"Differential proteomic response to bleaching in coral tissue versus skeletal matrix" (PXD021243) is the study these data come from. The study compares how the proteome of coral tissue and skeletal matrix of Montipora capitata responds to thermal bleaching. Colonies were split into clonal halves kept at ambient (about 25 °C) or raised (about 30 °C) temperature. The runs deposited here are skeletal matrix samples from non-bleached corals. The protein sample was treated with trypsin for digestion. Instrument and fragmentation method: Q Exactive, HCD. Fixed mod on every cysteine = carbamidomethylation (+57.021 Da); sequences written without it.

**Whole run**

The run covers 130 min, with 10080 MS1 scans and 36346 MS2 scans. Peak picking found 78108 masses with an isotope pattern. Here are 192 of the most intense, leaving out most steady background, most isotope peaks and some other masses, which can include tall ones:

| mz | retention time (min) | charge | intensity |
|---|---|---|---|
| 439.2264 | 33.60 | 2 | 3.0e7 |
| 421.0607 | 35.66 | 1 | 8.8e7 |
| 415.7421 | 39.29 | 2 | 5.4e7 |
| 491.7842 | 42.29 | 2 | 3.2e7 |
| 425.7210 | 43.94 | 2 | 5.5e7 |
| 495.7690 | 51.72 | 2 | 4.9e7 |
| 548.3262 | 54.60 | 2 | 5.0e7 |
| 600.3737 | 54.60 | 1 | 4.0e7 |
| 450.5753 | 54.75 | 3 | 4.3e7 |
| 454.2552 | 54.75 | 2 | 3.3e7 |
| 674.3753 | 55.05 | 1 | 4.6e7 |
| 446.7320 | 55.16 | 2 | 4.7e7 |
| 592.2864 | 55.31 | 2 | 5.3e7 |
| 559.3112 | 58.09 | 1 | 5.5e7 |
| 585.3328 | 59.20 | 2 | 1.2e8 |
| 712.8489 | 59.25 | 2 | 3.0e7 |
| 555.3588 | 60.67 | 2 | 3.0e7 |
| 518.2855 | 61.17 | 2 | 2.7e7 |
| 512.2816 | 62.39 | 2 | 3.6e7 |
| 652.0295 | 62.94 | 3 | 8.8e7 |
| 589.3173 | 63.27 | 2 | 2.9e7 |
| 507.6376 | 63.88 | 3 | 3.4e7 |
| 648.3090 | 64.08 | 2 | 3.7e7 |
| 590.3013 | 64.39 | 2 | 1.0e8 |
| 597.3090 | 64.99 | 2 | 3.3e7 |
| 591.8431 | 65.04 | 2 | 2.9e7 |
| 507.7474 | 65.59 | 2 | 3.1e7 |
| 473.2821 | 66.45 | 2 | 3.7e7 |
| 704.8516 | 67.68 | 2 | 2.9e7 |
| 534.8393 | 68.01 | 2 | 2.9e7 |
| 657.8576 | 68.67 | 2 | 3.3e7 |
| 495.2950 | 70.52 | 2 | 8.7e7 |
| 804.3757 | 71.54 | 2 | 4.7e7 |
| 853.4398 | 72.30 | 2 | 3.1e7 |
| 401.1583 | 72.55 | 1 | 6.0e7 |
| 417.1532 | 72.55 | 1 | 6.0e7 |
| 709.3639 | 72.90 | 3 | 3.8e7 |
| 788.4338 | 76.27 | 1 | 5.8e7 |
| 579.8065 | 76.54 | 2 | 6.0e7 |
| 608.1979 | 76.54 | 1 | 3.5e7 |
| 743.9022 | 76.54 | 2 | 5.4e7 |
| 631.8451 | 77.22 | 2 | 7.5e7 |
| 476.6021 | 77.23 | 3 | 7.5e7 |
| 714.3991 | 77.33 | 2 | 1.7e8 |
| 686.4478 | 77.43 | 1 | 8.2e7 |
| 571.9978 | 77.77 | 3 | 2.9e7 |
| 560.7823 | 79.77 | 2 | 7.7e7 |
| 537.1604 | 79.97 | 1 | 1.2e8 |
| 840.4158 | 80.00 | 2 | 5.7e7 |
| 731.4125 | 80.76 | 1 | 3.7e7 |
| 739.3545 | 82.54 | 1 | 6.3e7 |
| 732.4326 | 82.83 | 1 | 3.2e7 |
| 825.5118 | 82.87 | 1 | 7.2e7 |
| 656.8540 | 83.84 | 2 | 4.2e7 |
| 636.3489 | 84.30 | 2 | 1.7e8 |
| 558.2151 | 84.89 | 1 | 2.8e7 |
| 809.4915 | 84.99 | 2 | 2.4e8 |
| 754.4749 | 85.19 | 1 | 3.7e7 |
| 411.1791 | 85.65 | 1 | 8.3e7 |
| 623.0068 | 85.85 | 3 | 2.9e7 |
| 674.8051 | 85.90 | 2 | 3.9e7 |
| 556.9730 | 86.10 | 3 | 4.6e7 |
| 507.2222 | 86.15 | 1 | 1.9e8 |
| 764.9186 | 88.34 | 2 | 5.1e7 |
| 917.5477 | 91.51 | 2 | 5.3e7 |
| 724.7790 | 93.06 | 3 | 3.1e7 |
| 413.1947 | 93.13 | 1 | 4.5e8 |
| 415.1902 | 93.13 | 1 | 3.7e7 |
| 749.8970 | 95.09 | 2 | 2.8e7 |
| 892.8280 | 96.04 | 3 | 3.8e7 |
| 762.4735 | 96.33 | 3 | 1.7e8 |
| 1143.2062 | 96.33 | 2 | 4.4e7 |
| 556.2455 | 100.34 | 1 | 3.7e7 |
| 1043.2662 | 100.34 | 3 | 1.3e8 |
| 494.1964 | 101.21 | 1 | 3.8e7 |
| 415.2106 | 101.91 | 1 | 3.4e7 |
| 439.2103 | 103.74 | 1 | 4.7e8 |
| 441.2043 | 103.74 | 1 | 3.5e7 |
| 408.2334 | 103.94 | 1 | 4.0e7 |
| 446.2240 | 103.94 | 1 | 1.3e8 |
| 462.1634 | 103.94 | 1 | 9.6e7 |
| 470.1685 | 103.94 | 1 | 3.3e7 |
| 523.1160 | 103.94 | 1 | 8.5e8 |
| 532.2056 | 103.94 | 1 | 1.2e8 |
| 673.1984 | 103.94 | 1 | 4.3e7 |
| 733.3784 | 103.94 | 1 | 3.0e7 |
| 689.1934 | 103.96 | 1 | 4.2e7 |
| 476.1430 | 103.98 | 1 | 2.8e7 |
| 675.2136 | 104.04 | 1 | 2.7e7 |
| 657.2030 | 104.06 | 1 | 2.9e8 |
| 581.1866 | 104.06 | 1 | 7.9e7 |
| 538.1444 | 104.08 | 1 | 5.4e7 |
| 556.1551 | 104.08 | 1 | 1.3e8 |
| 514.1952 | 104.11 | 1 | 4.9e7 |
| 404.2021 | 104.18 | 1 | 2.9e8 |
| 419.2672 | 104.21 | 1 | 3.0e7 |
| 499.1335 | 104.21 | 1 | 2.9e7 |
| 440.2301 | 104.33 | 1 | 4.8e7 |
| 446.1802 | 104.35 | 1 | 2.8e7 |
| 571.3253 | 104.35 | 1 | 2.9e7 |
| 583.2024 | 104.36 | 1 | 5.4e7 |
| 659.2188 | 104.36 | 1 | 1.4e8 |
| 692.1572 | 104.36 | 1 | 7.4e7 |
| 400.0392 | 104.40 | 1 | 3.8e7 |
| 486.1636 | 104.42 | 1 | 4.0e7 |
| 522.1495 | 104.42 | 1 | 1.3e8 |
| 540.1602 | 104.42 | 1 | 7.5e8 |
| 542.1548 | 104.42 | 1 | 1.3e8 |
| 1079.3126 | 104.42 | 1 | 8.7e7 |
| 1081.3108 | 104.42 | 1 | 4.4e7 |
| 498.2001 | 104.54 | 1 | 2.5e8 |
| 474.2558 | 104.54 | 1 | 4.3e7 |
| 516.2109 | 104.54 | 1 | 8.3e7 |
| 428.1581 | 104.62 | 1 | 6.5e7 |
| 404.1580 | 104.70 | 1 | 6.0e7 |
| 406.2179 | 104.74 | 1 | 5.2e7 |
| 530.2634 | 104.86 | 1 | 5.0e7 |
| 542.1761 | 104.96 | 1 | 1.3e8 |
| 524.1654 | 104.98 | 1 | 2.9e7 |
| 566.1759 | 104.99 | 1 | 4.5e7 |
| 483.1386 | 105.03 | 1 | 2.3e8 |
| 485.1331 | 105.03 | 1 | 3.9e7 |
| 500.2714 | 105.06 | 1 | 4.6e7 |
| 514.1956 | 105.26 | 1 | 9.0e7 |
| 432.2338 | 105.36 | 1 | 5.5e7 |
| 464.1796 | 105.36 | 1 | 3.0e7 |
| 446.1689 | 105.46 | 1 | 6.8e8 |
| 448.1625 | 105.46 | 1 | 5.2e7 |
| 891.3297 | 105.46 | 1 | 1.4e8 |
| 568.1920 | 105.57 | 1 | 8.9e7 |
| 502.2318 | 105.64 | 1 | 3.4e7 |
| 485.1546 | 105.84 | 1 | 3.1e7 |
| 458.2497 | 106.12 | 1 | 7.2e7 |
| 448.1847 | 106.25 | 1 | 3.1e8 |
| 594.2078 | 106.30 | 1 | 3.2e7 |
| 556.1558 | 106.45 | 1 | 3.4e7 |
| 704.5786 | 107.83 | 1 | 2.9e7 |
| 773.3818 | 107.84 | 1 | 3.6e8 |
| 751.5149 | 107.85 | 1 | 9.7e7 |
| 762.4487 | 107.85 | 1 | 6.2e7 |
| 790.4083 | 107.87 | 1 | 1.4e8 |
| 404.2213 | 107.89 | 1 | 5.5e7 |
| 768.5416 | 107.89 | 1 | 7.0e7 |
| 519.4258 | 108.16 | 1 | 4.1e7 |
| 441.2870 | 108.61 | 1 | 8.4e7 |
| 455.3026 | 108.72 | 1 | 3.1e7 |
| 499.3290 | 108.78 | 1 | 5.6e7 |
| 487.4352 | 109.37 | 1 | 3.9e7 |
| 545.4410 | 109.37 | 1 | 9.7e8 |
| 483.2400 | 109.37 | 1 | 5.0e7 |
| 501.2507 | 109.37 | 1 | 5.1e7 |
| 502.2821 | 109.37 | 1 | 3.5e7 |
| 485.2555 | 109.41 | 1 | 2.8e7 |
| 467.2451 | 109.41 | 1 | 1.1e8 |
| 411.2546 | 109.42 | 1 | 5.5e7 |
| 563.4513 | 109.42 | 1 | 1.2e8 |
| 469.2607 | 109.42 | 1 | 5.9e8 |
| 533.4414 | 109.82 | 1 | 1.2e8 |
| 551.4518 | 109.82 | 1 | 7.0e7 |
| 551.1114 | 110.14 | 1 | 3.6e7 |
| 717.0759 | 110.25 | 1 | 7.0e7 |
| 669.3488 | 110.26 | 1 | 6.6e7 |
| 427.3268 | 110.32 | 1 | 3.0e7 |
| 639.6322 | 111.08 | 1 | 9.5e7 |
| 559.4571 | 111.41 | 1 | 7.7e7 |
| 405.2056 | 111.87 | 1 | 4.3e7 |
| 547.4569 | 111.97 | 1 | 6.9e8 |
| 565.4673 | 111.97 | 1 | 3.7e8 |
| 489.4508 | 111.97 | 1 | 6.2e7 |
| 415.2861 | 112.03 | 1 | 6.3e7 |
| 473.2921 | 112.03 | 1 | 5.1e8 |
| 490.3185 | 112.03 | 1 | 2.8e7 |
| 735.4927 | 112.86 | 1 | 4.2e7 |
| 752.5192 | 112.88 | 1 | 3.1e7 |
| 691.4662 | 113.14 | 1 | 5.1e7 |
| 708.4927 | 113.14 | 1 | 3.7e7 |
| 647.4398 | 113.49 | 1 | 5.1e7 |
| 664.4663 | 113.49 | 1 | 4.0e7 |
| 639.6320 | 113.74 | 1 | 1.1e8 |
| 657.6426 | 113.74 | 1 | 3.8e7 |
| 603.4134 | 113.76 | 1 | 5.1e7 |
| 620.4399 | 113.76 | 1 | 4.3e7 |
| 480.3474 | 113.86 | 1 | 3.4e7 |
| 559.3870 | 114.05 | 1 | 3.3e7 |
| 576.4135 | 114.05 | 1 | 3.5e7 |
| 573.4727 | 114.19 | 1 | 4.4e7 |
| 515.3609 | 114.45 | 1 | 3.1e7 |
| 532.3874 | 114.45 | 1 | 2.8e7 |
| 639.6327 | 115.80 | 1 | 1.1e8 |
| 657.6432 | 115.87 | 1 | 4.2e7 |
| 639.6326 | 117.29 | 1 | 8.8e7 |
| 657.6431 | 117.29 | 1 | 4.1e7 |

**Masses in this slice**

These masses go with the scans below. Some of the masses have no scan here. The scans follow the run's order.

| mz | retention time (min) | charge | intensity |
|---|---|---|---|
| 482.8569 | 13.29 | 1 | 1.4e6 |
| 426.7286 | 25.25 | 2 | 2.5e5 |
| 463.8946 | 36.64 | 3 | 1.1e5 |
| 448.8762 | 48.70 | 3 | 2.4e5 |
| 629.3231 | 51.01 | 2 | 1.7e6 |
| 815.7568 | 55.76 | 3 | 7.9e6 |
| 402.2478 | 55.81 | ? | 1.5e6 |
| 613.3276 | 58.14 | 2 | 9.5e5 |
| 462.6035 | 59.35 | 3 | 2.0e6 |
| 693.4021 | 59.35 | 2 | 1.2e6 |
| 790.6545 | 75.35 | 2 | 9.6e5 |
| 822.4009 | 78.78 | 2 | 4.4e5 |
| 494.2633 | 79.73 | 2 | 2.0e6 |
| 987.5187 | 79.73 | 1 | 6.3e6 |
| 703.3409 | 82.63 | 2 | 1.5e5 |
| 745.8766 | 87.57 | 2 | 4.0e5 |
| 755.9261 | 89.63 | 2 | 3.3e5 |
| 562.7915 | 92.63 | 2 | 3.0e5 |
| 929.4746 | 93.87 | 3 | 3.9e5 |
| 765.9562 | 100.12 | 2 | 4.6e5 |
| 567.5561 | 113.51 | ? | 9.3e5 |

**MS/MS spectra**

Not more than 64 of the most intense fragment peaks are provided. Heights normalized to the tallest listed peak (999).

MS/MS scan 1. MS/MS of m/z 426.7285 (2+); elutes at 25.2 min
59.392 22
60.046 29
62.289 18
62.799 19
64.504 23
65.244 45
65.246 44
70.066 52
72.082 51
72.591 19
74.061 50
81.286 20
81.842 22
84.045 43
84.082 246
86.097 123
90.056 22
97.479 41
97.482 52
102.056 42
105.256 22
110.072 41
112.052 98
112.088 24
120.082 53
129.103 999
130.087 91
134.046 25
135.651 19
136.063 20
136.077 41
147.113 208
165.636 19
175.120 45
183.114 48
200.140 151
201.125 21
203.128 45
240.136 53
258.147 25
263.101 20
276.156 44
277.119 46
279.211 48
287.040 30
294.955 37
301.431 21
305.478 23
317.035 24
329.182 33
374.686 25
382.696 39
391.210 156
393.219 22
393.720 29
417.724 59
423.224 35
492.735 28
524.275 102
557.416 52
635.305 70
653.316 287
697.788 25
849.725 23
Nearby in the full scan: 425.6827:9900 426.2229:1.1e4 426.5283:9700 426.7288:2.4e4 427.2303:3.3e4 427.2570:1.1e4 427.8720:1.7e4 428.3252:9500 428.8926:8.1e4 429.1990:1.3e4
Sequence: AKETFEK - confident, 99%
Peak labels:
74.061	immonium T
84.045	immonium E-H2O
84.082	immonium K-NH3
102.056	immonium E
120.082	immonium F
129.103	y(1)-H2O
130.087	y(1)-NH3
147.113	y(1)
183.114	b(2)-NH3
200.140	b(2)
258.147	y(2)-H2O
276.156	y(2)
329.182	b(3)
382.696	y(6)-NH3 2+
391.210	y(6) 2+
417.724	p-H2O 2+
423.224	y(3)
524.275	y(4)
635.305	y(5)-H2O
653.316	y(5)

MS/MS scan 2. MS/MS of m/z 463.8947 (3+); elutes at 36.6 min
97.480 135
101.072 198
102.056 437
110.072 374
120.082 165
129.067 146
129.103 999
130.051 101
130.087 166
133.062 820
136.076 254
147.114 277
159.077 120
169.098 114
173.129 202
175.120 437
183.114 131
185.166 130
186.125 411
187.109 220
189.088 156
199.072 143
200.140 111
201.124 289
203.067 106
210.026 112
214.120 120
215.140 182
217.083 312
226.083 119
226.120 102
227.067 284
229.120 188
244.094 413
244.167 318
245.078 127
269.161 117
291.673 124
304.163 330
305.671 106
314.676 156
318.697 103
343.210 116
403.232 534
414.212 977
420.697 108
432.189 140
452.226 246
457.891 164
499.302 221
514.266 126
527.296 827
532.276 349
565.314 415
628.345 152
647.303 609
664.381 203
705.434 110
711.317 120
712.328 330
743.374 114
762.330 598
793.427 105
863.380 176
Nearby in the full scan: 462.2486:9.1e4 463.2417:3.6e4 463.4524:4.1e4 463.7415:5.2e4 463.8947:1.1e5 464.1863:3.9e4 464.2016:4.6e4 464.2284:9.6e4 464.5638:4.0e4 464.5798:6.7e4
Sequence: RAGELTDDEVER - confident, 99%
Peak labels:
102.056	immonium E
175.120	y(1)
304.163	y(2)
305.671	b(6)-H2O 2+
314.676	b(6) 2+
403.232	y(3)
414.212	b(4)
420.697	b(8)-H2O 2+
432.189	y(7) 2+
457.891	p-H2O 3+
499.302	a(5)
514.266	y(4)-H2O
527.296	b(5)
532.276	y(4)
628.345	b(6)
647.303	y(5)
743.374	b(7)
762.330	y(6)
863.380	y(7)

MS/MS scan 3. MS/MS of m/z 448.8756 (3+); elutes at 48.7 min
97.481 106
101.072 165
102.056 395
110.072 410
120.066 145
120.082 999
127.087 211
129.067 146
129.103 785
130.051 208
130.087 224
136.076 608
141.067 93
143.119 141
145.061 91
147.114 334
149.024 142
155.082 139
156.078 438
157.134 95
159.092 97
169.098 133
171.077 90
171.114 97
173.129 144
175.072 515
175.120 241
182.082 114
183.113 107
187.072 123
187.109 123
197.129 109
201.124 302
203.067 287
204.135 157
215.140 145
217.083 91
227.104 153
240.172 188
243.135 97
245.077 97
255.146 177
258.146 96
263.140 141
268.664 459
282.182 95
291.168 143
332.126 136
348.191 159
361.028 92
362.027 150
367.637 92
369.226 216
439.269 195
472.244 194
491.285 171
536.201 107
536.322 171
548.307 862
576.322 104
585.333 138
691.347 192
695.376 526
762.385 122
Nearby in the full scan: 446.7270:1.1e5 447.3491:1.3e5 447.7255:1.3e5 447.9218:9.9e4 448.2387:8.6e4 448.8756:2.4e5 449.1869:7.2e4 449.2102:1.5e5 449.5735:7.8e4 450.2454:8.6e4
Sequence: QEYDESGPAIVH - likely, 70%
Peak labels:
101.072	a(1)
102.056	immonium E
110.072	immonium H
136.076	immonium Y
156.078	y(1)
255.146	y(2)
268.664	y(5) 2+
439.269	y(4)
536.201	b(4)
536.322	y(5)

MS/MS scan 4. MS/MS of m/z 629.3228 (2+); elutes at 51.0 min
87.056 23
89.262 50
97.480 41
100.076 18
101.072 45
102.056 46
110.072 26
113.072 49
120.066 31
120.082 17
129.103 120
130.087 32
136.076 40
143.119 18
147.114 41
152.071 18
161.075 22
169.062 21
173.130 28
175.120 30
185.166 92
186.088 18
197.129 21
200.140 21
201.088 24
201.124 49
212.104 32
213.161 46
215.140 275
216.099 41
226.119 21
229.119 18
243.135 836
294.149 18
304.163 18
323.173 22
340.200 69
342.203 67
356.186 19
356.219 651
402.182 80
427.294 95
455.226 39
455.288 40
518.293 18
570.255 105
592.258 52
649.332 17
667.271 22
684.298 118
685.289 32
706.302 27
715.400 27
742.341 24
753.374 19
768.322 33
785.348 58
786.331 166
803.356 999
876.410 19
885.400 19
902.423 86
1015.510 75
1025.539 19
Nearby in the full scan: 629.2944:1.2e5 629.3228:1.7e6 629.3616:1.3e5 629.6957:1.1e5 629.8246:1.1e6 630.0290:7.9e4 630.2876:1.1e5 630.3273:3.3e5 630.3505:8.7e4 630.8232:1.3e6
Sequence: IEIVPNKDDNT - confident, 99%
Peak labels:
87.056	immonium N
102.056	y(1)-H2O
120.066	y(1)
185.166	internal-IV-CO
197.129	internal-VP
212.104	internal-PN
213.161	internal-IV
215.140	a(2)
216.099	y(2)-H2O
243.135	b(2)
340.200	internal-PNK
342.203	internal-EIV
356.219	b(3)
402.182	y(7) 2+
427.294	a(4)
455.226	internal-PNKD
455.288	b(4)
570.255	internal-PNKDD
592.258	y(5)
684.298	internal-PNKDDN
706.302	y(6)
785.348	y(7)-H2O
786.331	y(7)-NH3
803.356	y(7)
885.400	y(8)-NH3
902.423	y(8)
1015.510	y(9)

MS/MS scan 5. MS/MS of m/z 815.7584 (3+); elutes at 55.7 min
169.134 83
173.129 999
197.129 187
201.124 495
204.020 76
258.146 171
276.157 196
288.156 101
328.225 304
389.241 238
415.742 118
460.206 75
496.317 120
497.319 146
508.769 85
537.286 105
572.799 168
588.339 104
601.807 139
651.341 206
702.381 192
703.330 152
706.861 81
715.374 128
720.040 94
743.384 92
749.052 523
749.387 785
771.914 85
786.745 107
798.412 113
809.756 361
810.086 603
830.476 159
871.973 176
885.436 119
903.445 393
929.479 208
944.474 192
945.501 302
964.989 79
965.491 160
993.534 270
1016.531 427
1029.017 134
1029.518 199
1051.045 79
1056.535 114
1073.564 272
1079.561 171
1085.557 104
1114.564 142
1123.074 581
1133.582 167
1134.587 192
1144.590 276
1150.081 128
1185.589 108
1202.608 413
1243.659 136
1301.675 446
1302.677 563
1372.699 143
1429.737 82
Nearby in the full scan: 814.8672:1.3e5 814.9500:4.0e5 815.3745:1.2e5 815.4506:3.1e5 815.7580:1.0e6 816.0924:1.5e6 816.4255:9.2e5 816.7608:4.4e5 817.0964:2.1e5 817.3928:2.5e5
Sequence: no peptide assigned

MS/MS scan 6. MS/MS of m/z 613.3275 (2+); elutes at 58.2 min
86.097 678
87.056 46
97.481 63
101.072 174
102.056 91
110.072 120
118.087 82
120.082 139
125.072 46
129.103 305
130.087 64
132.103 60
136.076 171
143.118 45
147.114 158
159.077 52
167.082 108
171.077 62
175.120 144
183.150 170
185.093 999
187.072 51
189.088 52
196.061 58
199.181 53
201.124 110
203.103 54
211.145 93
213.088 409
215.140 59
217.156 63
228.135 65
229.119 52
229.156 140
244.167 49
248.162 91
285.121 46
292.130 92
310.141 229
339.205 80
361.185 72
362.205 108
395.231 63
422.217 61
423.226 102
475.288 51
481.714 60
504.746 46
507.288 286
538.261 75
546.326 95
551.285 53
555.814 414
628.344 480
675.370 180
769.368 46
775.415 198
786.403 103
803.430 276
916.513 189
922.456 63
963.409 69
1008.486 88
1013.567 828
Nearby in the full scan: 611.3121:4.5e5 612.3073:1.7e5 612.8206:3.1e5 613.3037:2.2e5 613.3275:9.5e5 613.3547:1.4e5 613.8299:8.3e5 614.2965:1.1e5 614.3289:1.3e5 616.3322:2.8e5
Sequence: QIPDPEALNTK - confident, 99%
Peak labels:
86.097	immonium L/I
87.056	immonium N
101.072	a(1)
102.056	immonium E
129.103	y(1)-H2O
130.087	y(1)-NH3
147.114	y(1)
248.162	y(2)
339.205	b(3)
362.205	y(3)
475.288	y(4)
546.326	y(5)
551.285	b(5)
675.370	y(6)

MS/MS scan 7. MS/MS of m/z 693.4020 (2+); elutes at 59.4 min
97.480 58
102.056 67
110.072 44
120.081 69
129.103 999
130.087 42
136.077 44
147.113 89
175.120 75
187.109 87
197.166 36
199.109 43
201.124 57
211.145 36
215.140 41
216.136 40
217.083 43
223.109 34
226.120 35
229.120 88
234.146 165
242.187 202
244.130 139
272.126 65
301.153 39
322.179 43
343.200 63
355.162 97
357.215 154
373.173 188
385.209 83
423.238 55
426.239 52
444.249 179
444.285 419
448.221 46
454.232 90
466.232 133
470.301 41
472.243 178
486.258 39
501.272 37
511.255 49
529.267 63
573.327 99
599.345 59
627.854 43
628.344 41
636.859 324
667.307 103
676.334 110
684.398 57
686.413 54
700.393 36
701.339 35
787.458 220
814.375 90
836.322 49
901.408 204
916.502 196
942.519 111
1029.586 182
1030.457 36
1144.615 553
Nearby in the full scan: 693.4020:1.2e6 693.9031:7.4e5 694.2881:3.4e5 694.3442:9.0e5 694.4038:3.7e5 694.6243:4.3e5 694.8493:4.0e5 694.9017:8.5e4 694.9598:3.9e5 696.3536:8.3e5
Sequence: IKDLETLEPLSK - confident, 99%
Peak labels:
102.056	immonium E
129.103	y(1)-H2O
130.087	y(1)-NH3
147.113	y(1)
201.124	internal-LS
211.145	internal-PL
215.140	internal-TL
216.136	y(2)-H2O
229.120	internal-DL
234.146	y(2)
242.187	b(2)
244.130	internal-KD
357.215	b(3)
444.285	y(4)
470.301	b(4)
486.258	internal-KDLE
573.327	y(5)
599.345	b(5)
627.854	y(11)-H2O 2+
628.344	y(11)-NH3 2+
636.859	y(11) 2+
684.398	p-H2O 2+
686.413	y(6)
700.393	b(6)
787.458	y(7)
916.502	y(8)
942.519	b(8)
1029.586	y(9)
1144.615	y(10)

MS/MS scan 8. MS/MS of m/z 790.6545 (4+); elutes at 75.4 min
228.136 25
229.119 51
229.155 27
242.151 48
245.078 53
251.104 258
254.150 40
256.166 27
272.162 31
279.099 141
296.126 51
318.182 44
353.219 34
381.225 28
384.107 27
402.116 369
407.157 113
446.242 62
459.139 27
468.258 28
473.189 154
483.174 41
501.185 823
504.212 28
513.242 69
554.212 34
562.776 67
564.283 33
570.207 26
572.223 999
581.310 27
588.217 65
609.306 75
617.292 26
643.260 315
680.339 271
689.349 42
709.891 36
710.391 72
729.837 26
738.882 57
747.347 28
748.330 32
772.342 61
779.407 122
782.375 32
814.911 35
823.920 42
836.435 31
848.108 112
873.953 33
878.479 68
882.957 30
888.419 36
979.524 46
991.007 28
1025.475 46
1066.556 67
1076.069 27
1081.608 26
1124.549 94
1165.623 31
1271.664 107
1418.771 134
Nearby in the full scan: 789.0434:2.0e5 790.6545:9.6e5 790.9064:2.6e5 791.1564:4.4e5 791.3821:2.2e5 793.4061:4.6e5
Sequence: DYQPIPGMSETATIHVPGVVSTVVPDSPHK selected as M+1 - probable, 90%
Peak labels:
251.104	a(2)
254.150	internal-VPG
256.166	internal-GVV
279.099	b(2)
353.219	internal-VPGV
381.225	y(3)
407.157	b(3)
468.258	y(4)
504.212	b(4)
617.292	b(5)
680.339	y(6)
709.891	y(14) 2+
710.391	y(14) 2+ isotope
779.407	y(7)
848.108	y(25) 3+
878.479	y(8)
979.524	y(9)
1066.556	y(10)
1165.623	y(11)
1271.664	y(25) 2+
1418.771	y(14)

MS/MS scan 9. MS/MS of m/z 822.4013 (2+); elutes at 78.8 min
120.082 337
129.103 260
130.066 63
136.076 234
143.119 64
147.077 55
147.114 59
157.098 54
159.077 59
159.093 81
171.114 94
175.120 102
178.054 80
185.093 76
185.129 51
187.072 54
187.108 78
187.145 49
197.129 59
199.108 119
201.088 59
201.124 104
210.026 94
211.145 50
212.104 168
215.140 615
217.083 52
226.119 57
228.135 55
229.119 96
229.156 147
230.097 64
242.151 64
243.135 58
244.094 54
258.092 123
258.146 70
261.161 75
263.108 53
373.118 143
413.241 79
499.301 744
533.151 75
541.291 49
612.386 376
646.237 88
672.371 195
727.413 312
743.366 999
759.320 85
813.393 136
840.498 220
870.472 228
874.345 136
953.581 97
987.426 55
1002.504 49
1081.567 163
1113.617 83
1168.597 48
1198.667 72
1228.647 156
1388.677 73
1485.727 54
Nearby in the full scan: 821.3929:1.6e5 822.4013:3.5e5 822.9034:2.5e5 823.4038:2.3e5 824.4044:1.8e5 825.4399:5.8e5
Sequence: GTPCDCLLDIPNLR - confident, 99%
Peak labels:
159.077	b(2)
175.120	y(1)
228.135	a(3)
373.118	internal-PCD
499.301	y(4)
533.151	internal-PCDC
612.386	y(5)
646.237	internal-PCDCL
727.413	y(6)
743.366	y(12) 2+
759.320	internal-PCDCLL
813.393	p-H2O 2+
840.498	y(7)
953.581	y(8)
1113.617	y(9)
1228.647	y(10)
1388.677	y(11)
1485.727	y(12)

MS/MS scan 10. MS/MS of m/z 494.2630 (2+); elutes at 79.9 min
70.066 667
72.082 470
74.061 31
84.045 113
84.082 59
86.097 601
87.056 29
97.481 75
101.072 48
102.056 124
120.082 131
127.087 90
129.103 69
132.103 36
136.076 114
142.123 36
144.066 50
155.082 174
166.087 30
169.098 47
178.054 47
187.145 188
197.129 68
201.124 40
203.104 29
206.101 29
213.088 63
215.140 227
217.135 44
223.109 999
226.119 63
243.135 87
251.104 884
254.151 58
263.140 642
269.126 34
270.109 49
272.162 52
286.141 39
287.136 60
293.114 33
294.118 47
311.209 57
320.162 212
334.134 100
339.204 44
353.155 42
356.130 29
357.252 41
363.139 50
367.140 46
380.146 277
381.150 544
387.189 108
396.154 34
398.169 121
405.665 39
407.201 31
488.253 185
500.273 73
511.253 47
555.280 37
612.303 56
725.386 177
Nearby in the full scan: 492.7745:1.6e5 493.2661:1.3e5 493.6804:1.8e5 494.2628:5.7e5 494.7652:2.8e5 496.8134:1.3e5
Sequence: ITGLDPAGPF - confident, 99%
Peak labels:
70.066	immonium P
74.061	immonium T
86.097	immonium L/I
120.082	immonium F
166.087	y(1)
187.145	a(2)
197.129	b(2)-H2O
215.140	b(2)
226.119	internal-PAG
254.151	b(3)-H2O
263.140	y(2)
272.162	b(3)
286.141	internal-GLD
320.162	y(3)
387.189	internal-TGLD
488.253	y(5)
500.273	b(5)
725.386	b(8)

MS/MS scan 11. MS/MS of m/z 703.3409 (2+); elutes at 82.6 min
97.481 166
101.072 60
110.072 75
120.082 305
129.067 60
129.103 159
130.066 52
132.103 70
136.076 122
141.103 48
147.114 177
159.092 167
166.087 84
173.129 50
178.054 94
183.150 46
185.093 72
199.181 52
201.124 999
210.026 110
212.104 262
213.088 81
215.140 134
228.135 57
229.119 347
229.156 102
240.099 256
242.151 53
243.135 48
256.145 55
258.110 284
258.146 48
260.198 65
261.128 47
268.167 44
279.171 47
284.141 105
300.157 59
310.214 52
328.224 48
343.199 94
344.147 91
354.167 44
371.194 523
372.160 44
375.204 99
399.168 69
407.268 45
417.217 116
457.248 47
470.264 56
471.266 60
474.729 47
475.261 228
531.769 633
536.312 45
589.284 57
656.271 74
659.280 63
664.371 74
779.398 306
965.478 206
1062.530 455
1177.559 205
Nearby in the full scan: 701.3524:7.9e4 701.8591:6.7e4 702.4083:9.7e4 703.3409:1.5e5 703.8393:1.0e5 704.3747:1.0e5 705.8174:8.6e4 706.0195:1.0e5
Sequence: DIDPWDQEFLK - confident, 99%
Peak labels:
101.072	immonium Q
120.082	immonium F
129.103	y(1)-H2O
147.114	y(1)
159.092	immonium W
185.093	internal-DP-CO
201.124	a(2)
213.088	internal-DP
229.119	b(2)
240.099	internal-QE-H2O
256.145	internal-PW-CO
258.110	internal-QE
260.198	y(2)
284.141	internal-PW
344.147	b(3)
399.168	internal-DPW
407.268	y(3)
474.729	y(7)-NH3 2+
531.769	y(8) 2+
536.312	y(4)
589.284	y(9) 2+
656.271	internal-PWDQE
664.371	y(5)
779.398	y(6)
965.478	y(7)
1062.530	y(8)
1177.559	y(9)

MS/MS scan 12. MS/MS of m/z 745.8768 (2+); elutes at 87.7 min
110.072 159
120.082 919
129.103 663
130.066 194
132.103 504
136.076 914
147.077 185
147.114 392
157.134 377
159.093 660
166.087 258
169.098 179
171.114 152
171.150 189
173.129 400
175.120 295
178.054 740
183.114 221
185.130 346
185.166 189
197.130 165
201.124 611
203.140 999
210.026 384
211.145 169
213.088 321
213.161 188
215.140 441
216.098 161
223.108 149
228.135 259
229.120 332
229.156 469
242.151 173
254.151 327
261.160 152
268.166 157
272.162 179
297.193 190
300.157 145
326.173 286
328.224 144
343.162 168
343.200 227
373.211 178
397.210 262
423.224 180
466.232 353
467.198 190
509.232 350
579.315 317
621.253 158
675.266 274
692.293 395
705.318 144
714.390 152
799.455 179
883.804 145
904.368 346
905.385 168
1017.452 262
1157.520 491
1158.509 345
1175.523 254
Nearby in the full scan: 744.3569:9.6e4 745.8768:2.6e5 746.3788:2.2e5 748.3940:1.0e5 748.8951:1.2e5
Sequence: LDNYDAPDIASIAI - confident, 99%
Peak labels:
132.103	y(1)
136.076	immonium Y
185.130	y(2)-H2O
201.124	a(2)
203.140	y(2)
229.120	b(2)
254.151	internal-IAS-H2O
272.162	internal-IAS
300.157	internal-DIA
326.173	internal-PDI
343.162	b(3)
343.200	internal-ASIA
397.210	internal-APDI
621.253	b(5)
675.266	b(6)-NH3
692.293	b(6)
799.455	y(8)
904.368	b(8)
1017.452	b(9)
1157.520	b(11)-H2O
1158.509	b(11)-NH3
1175.523	b(11)

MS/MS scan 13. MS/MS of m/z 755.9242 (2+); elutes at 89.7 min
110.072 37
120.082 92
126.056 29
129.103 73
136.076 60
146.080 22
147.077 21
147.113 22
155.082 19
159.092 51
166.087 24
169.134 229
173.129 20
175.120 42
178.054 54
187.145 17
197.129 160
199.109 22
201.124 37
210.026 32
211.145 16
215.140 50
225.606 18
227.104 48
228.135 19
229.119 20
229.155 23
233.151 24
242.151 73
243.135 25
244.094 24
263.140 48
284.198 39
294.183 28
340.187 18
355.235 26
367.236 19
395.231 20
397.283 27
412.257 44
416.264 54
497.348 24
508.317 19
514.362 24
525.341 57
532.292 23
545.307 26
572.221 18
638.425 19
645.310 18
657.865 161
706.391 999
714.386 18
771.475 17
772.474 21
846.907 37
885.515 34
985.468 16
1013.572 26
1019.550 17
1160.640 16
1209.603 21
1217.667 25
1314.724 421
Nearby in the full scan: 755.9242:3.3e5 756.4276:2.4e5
Sequence: VPPGFQNLLEGLAR - confident, 99%
Peak labels:
120.082	immonium F
155.082	internal-PG
169.134	a(2)
175.120	y(1)
197.129	b(2)
215.140	internal-LE-CO
228.135	internal-NL
242.151	internal-GLA
243.135	internal-LE
294.183	b(3)
416.264	y(4)
545.307	y(5)
657.865	y(12) 2+
706.391	y(13) 2+
771.475	y(7)
885.515	y(8)
1013.572	y(9)
1160.640	y(10)
1217.667	y(11)
1314.724	y(12)

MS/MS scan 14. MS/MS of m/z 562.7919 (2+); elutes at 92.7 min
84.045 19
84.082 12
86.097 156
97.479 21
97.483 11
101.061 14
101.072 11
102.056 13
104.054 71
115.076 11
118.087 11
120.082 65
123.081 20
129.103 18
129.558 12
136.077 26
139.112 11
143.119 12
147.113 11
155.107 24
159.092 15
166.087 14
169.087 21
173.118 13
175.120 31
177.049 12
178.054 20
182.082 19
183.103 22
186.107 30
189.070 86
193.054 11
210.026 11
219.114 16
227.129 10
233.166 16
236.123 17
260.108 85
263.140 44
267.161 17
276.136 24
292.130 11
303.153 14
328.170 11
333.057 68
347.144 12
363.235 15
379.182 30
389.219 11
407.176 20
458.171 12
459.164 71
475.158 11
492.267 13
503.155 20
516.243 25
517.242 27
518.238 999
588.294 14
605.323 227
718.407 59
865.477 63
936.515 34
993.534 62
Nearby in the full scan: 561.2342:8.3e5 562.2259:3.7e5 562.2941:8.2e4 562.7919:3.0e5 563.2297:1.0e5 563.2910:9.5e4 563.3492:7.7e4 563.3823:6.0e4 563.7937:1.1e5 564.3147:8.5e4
Sequence: MGAFLPWFR - confident, 99%
Peak labels:
86.097	immonium L/I
104.054	immonium M
120.082	immonium F
159.092	immonium W
175.120	y(1)
189.070	b(2)
260.108	b(3)
276.136	internal-GAF
379.182	a(4)
389.219	internal-GAFL
407.176	b(4)
588.294	y(4)-NH3
605.323	y(4)
718.407	y(5)
865.477	y(6)
936.515	y(7)
993.534	y(8)

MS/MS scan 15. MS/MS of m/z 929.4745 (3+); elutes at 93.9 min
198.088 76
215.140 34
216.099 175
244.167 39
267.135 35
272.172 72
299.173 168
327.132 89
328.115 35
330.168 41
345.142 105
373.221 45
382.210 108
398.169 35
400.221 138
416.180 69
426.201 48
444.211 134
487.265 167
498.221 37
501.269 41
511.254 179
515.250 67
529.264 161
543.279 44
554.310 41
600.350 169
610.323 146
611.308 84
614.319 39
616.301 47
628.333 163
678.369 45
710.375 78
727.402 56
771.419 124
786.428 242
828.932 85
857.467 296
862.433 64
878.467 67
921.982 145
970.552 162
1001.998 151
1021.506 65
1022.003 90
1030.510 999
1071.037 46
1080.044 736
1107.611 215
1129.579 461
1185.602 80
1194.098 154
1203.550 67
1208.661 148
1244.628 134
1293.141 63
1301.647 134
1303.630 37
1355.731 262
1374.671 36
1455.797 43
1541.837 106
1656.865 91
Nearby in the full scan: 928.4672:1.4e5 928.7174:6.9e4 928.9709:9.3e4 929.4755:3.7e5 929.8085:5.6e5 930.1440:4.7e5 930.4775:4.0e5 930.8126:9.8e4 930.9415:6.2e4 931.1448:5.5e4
Sequence: AINTEVVGCSVDSVFTHLAWINTPR - confident, 99%
Peak labels:
198.088	internal-NT-H2O
216.099	internal-NT
272.172	y(2)
299.173	b(3)
327.132	internal-NTE-H2O
330.168	internal-TEV
345.142	internal-NTE
373.221	y(3)
382.210	b(4)-H2O
400.221	b(4)
444.211	internal-NTEV
487.265	y(4)
501.269	a(5)
511.254	b(5)-H2O
529.264	b(5)
554.310	y(9) 2+
600.350	y(5)
610.323	b(6)-H2O
611.308	b(6)-NH3
628.333	b(6)
678.369	y(11) 2+
710.375	b(7)-NH3
727.402	b(7)
771.419	y(13) 2+
786.428	y(6)
828.932	y(14) 2+
857.467	y(7)
878.467	y(15) 2+
921.982	y(16) 2+
970.552	y(8)
1001.998	y(17) 2+
1021.506	y(18)-H2O 2+
1022.003	y(18)-NH3 2+
1030.510	y(18) 2+
1071.037	y(19)-H2O 2+
1080.044	y(19) 2+
1107.611	y(9)
1129.579	y(20) 2+
1194.098	y(21) 2+
1208.661	y(10)
1244.628	y(22) 2+
1293.141	y(23)-NH3 2+
1301.647	y(23) 2+
1355.731	y(11)
1541.837	y(13)
1656.865	y(14)

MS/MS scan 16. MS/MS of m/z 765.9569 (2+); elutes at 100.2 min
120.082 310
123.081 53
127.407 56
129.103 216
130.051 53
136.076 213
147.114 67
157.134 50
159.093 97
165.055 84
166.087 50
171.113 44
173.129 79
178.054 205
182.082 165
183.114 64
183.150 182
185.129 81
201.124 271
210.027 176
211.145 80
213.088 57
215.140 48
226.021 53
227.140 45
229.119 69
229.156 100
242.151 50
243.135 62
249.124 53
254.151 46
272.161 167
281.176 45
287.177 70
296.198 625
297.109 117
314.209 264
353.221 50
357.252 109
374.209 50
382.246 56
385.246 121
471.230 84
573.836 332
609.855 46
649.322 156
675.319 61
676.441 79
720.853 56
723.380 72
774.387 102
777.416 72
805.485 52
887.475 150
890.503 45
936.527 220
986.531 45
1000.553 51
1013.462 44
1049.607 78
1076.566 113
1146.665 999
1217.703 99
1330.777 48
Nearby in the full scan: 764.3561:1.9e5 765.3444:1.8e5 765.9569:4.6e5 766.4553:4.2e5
Sequence: ISLAPIMEGFVILK - confident, 99%
Peak labels:
120.082	immonium F
129.103	y(1)-H2O
147.114	y(1)
157.134	internal-LA-CO
173.129	a(2)
183.114	b(2)-H2O
183.150	internal-PI-CO
185.129	internal-LA
201.124	b(2)
211.145	internal-PI
254.151	internal-SLA-H2O
272.161	internal-SLA
296.198	b(3)-H2O
314.209	b(3)
357.252	a(4)
385.246	b(4)
471.230	internal-PIME
573.836	y(10) 2+
675.319	internal-PIMEGF
676.441	y(6)
805.485	y(7)
936.527	y(8)
1049.607	y(9)
1146.665	y(10)
1217.703	y(11)
1330.777	y(12)

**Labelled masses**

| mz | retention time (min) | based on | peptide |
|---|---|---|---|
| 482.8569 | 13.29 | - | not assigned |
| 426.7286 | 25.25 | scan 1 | AKETFEK |
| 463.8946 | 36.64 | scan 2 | RAGELTDDEVER |
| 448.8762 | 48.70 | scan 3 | QEYDESGPAIVH (uncertain) |
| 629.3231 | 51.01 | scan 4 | IEIVPNKDDNT |
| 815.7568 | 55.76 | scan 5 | not assigned |
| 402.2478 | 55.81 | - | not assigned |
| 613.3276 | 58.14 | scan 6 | QIPDPEALNTK |
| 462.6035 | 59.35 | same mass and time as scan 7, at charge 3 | IKDLETLEPLSK |
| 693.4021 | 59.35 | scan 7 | IKDLETLEPLSK |
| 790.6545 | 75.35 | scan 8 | DYQPIPGMSETATIHVPGVVSTVVPDSPHK selected as M+1 |
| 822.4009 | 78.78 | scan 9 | GTPCDCLLDIPNLR |
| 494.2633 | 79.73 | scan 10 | ITGLDPAGPF |
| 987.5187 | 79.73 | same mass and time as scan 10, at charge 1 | ITGLDPAGPF |
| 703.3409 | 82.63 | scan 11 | DIDPWDQEFLK |
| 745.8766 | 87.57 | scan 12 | LDNYDAPDIASIAI |
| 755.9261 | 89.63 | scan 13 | VPPGFQNLLEGLAR |
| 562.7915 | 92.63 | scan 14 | MGAFLPWFR |
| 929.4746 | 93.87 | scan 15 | AINTEVVGCSVDSVFTHLAWINTPR |
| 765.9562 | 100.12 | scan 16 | ISLAPIMEGFVILK |
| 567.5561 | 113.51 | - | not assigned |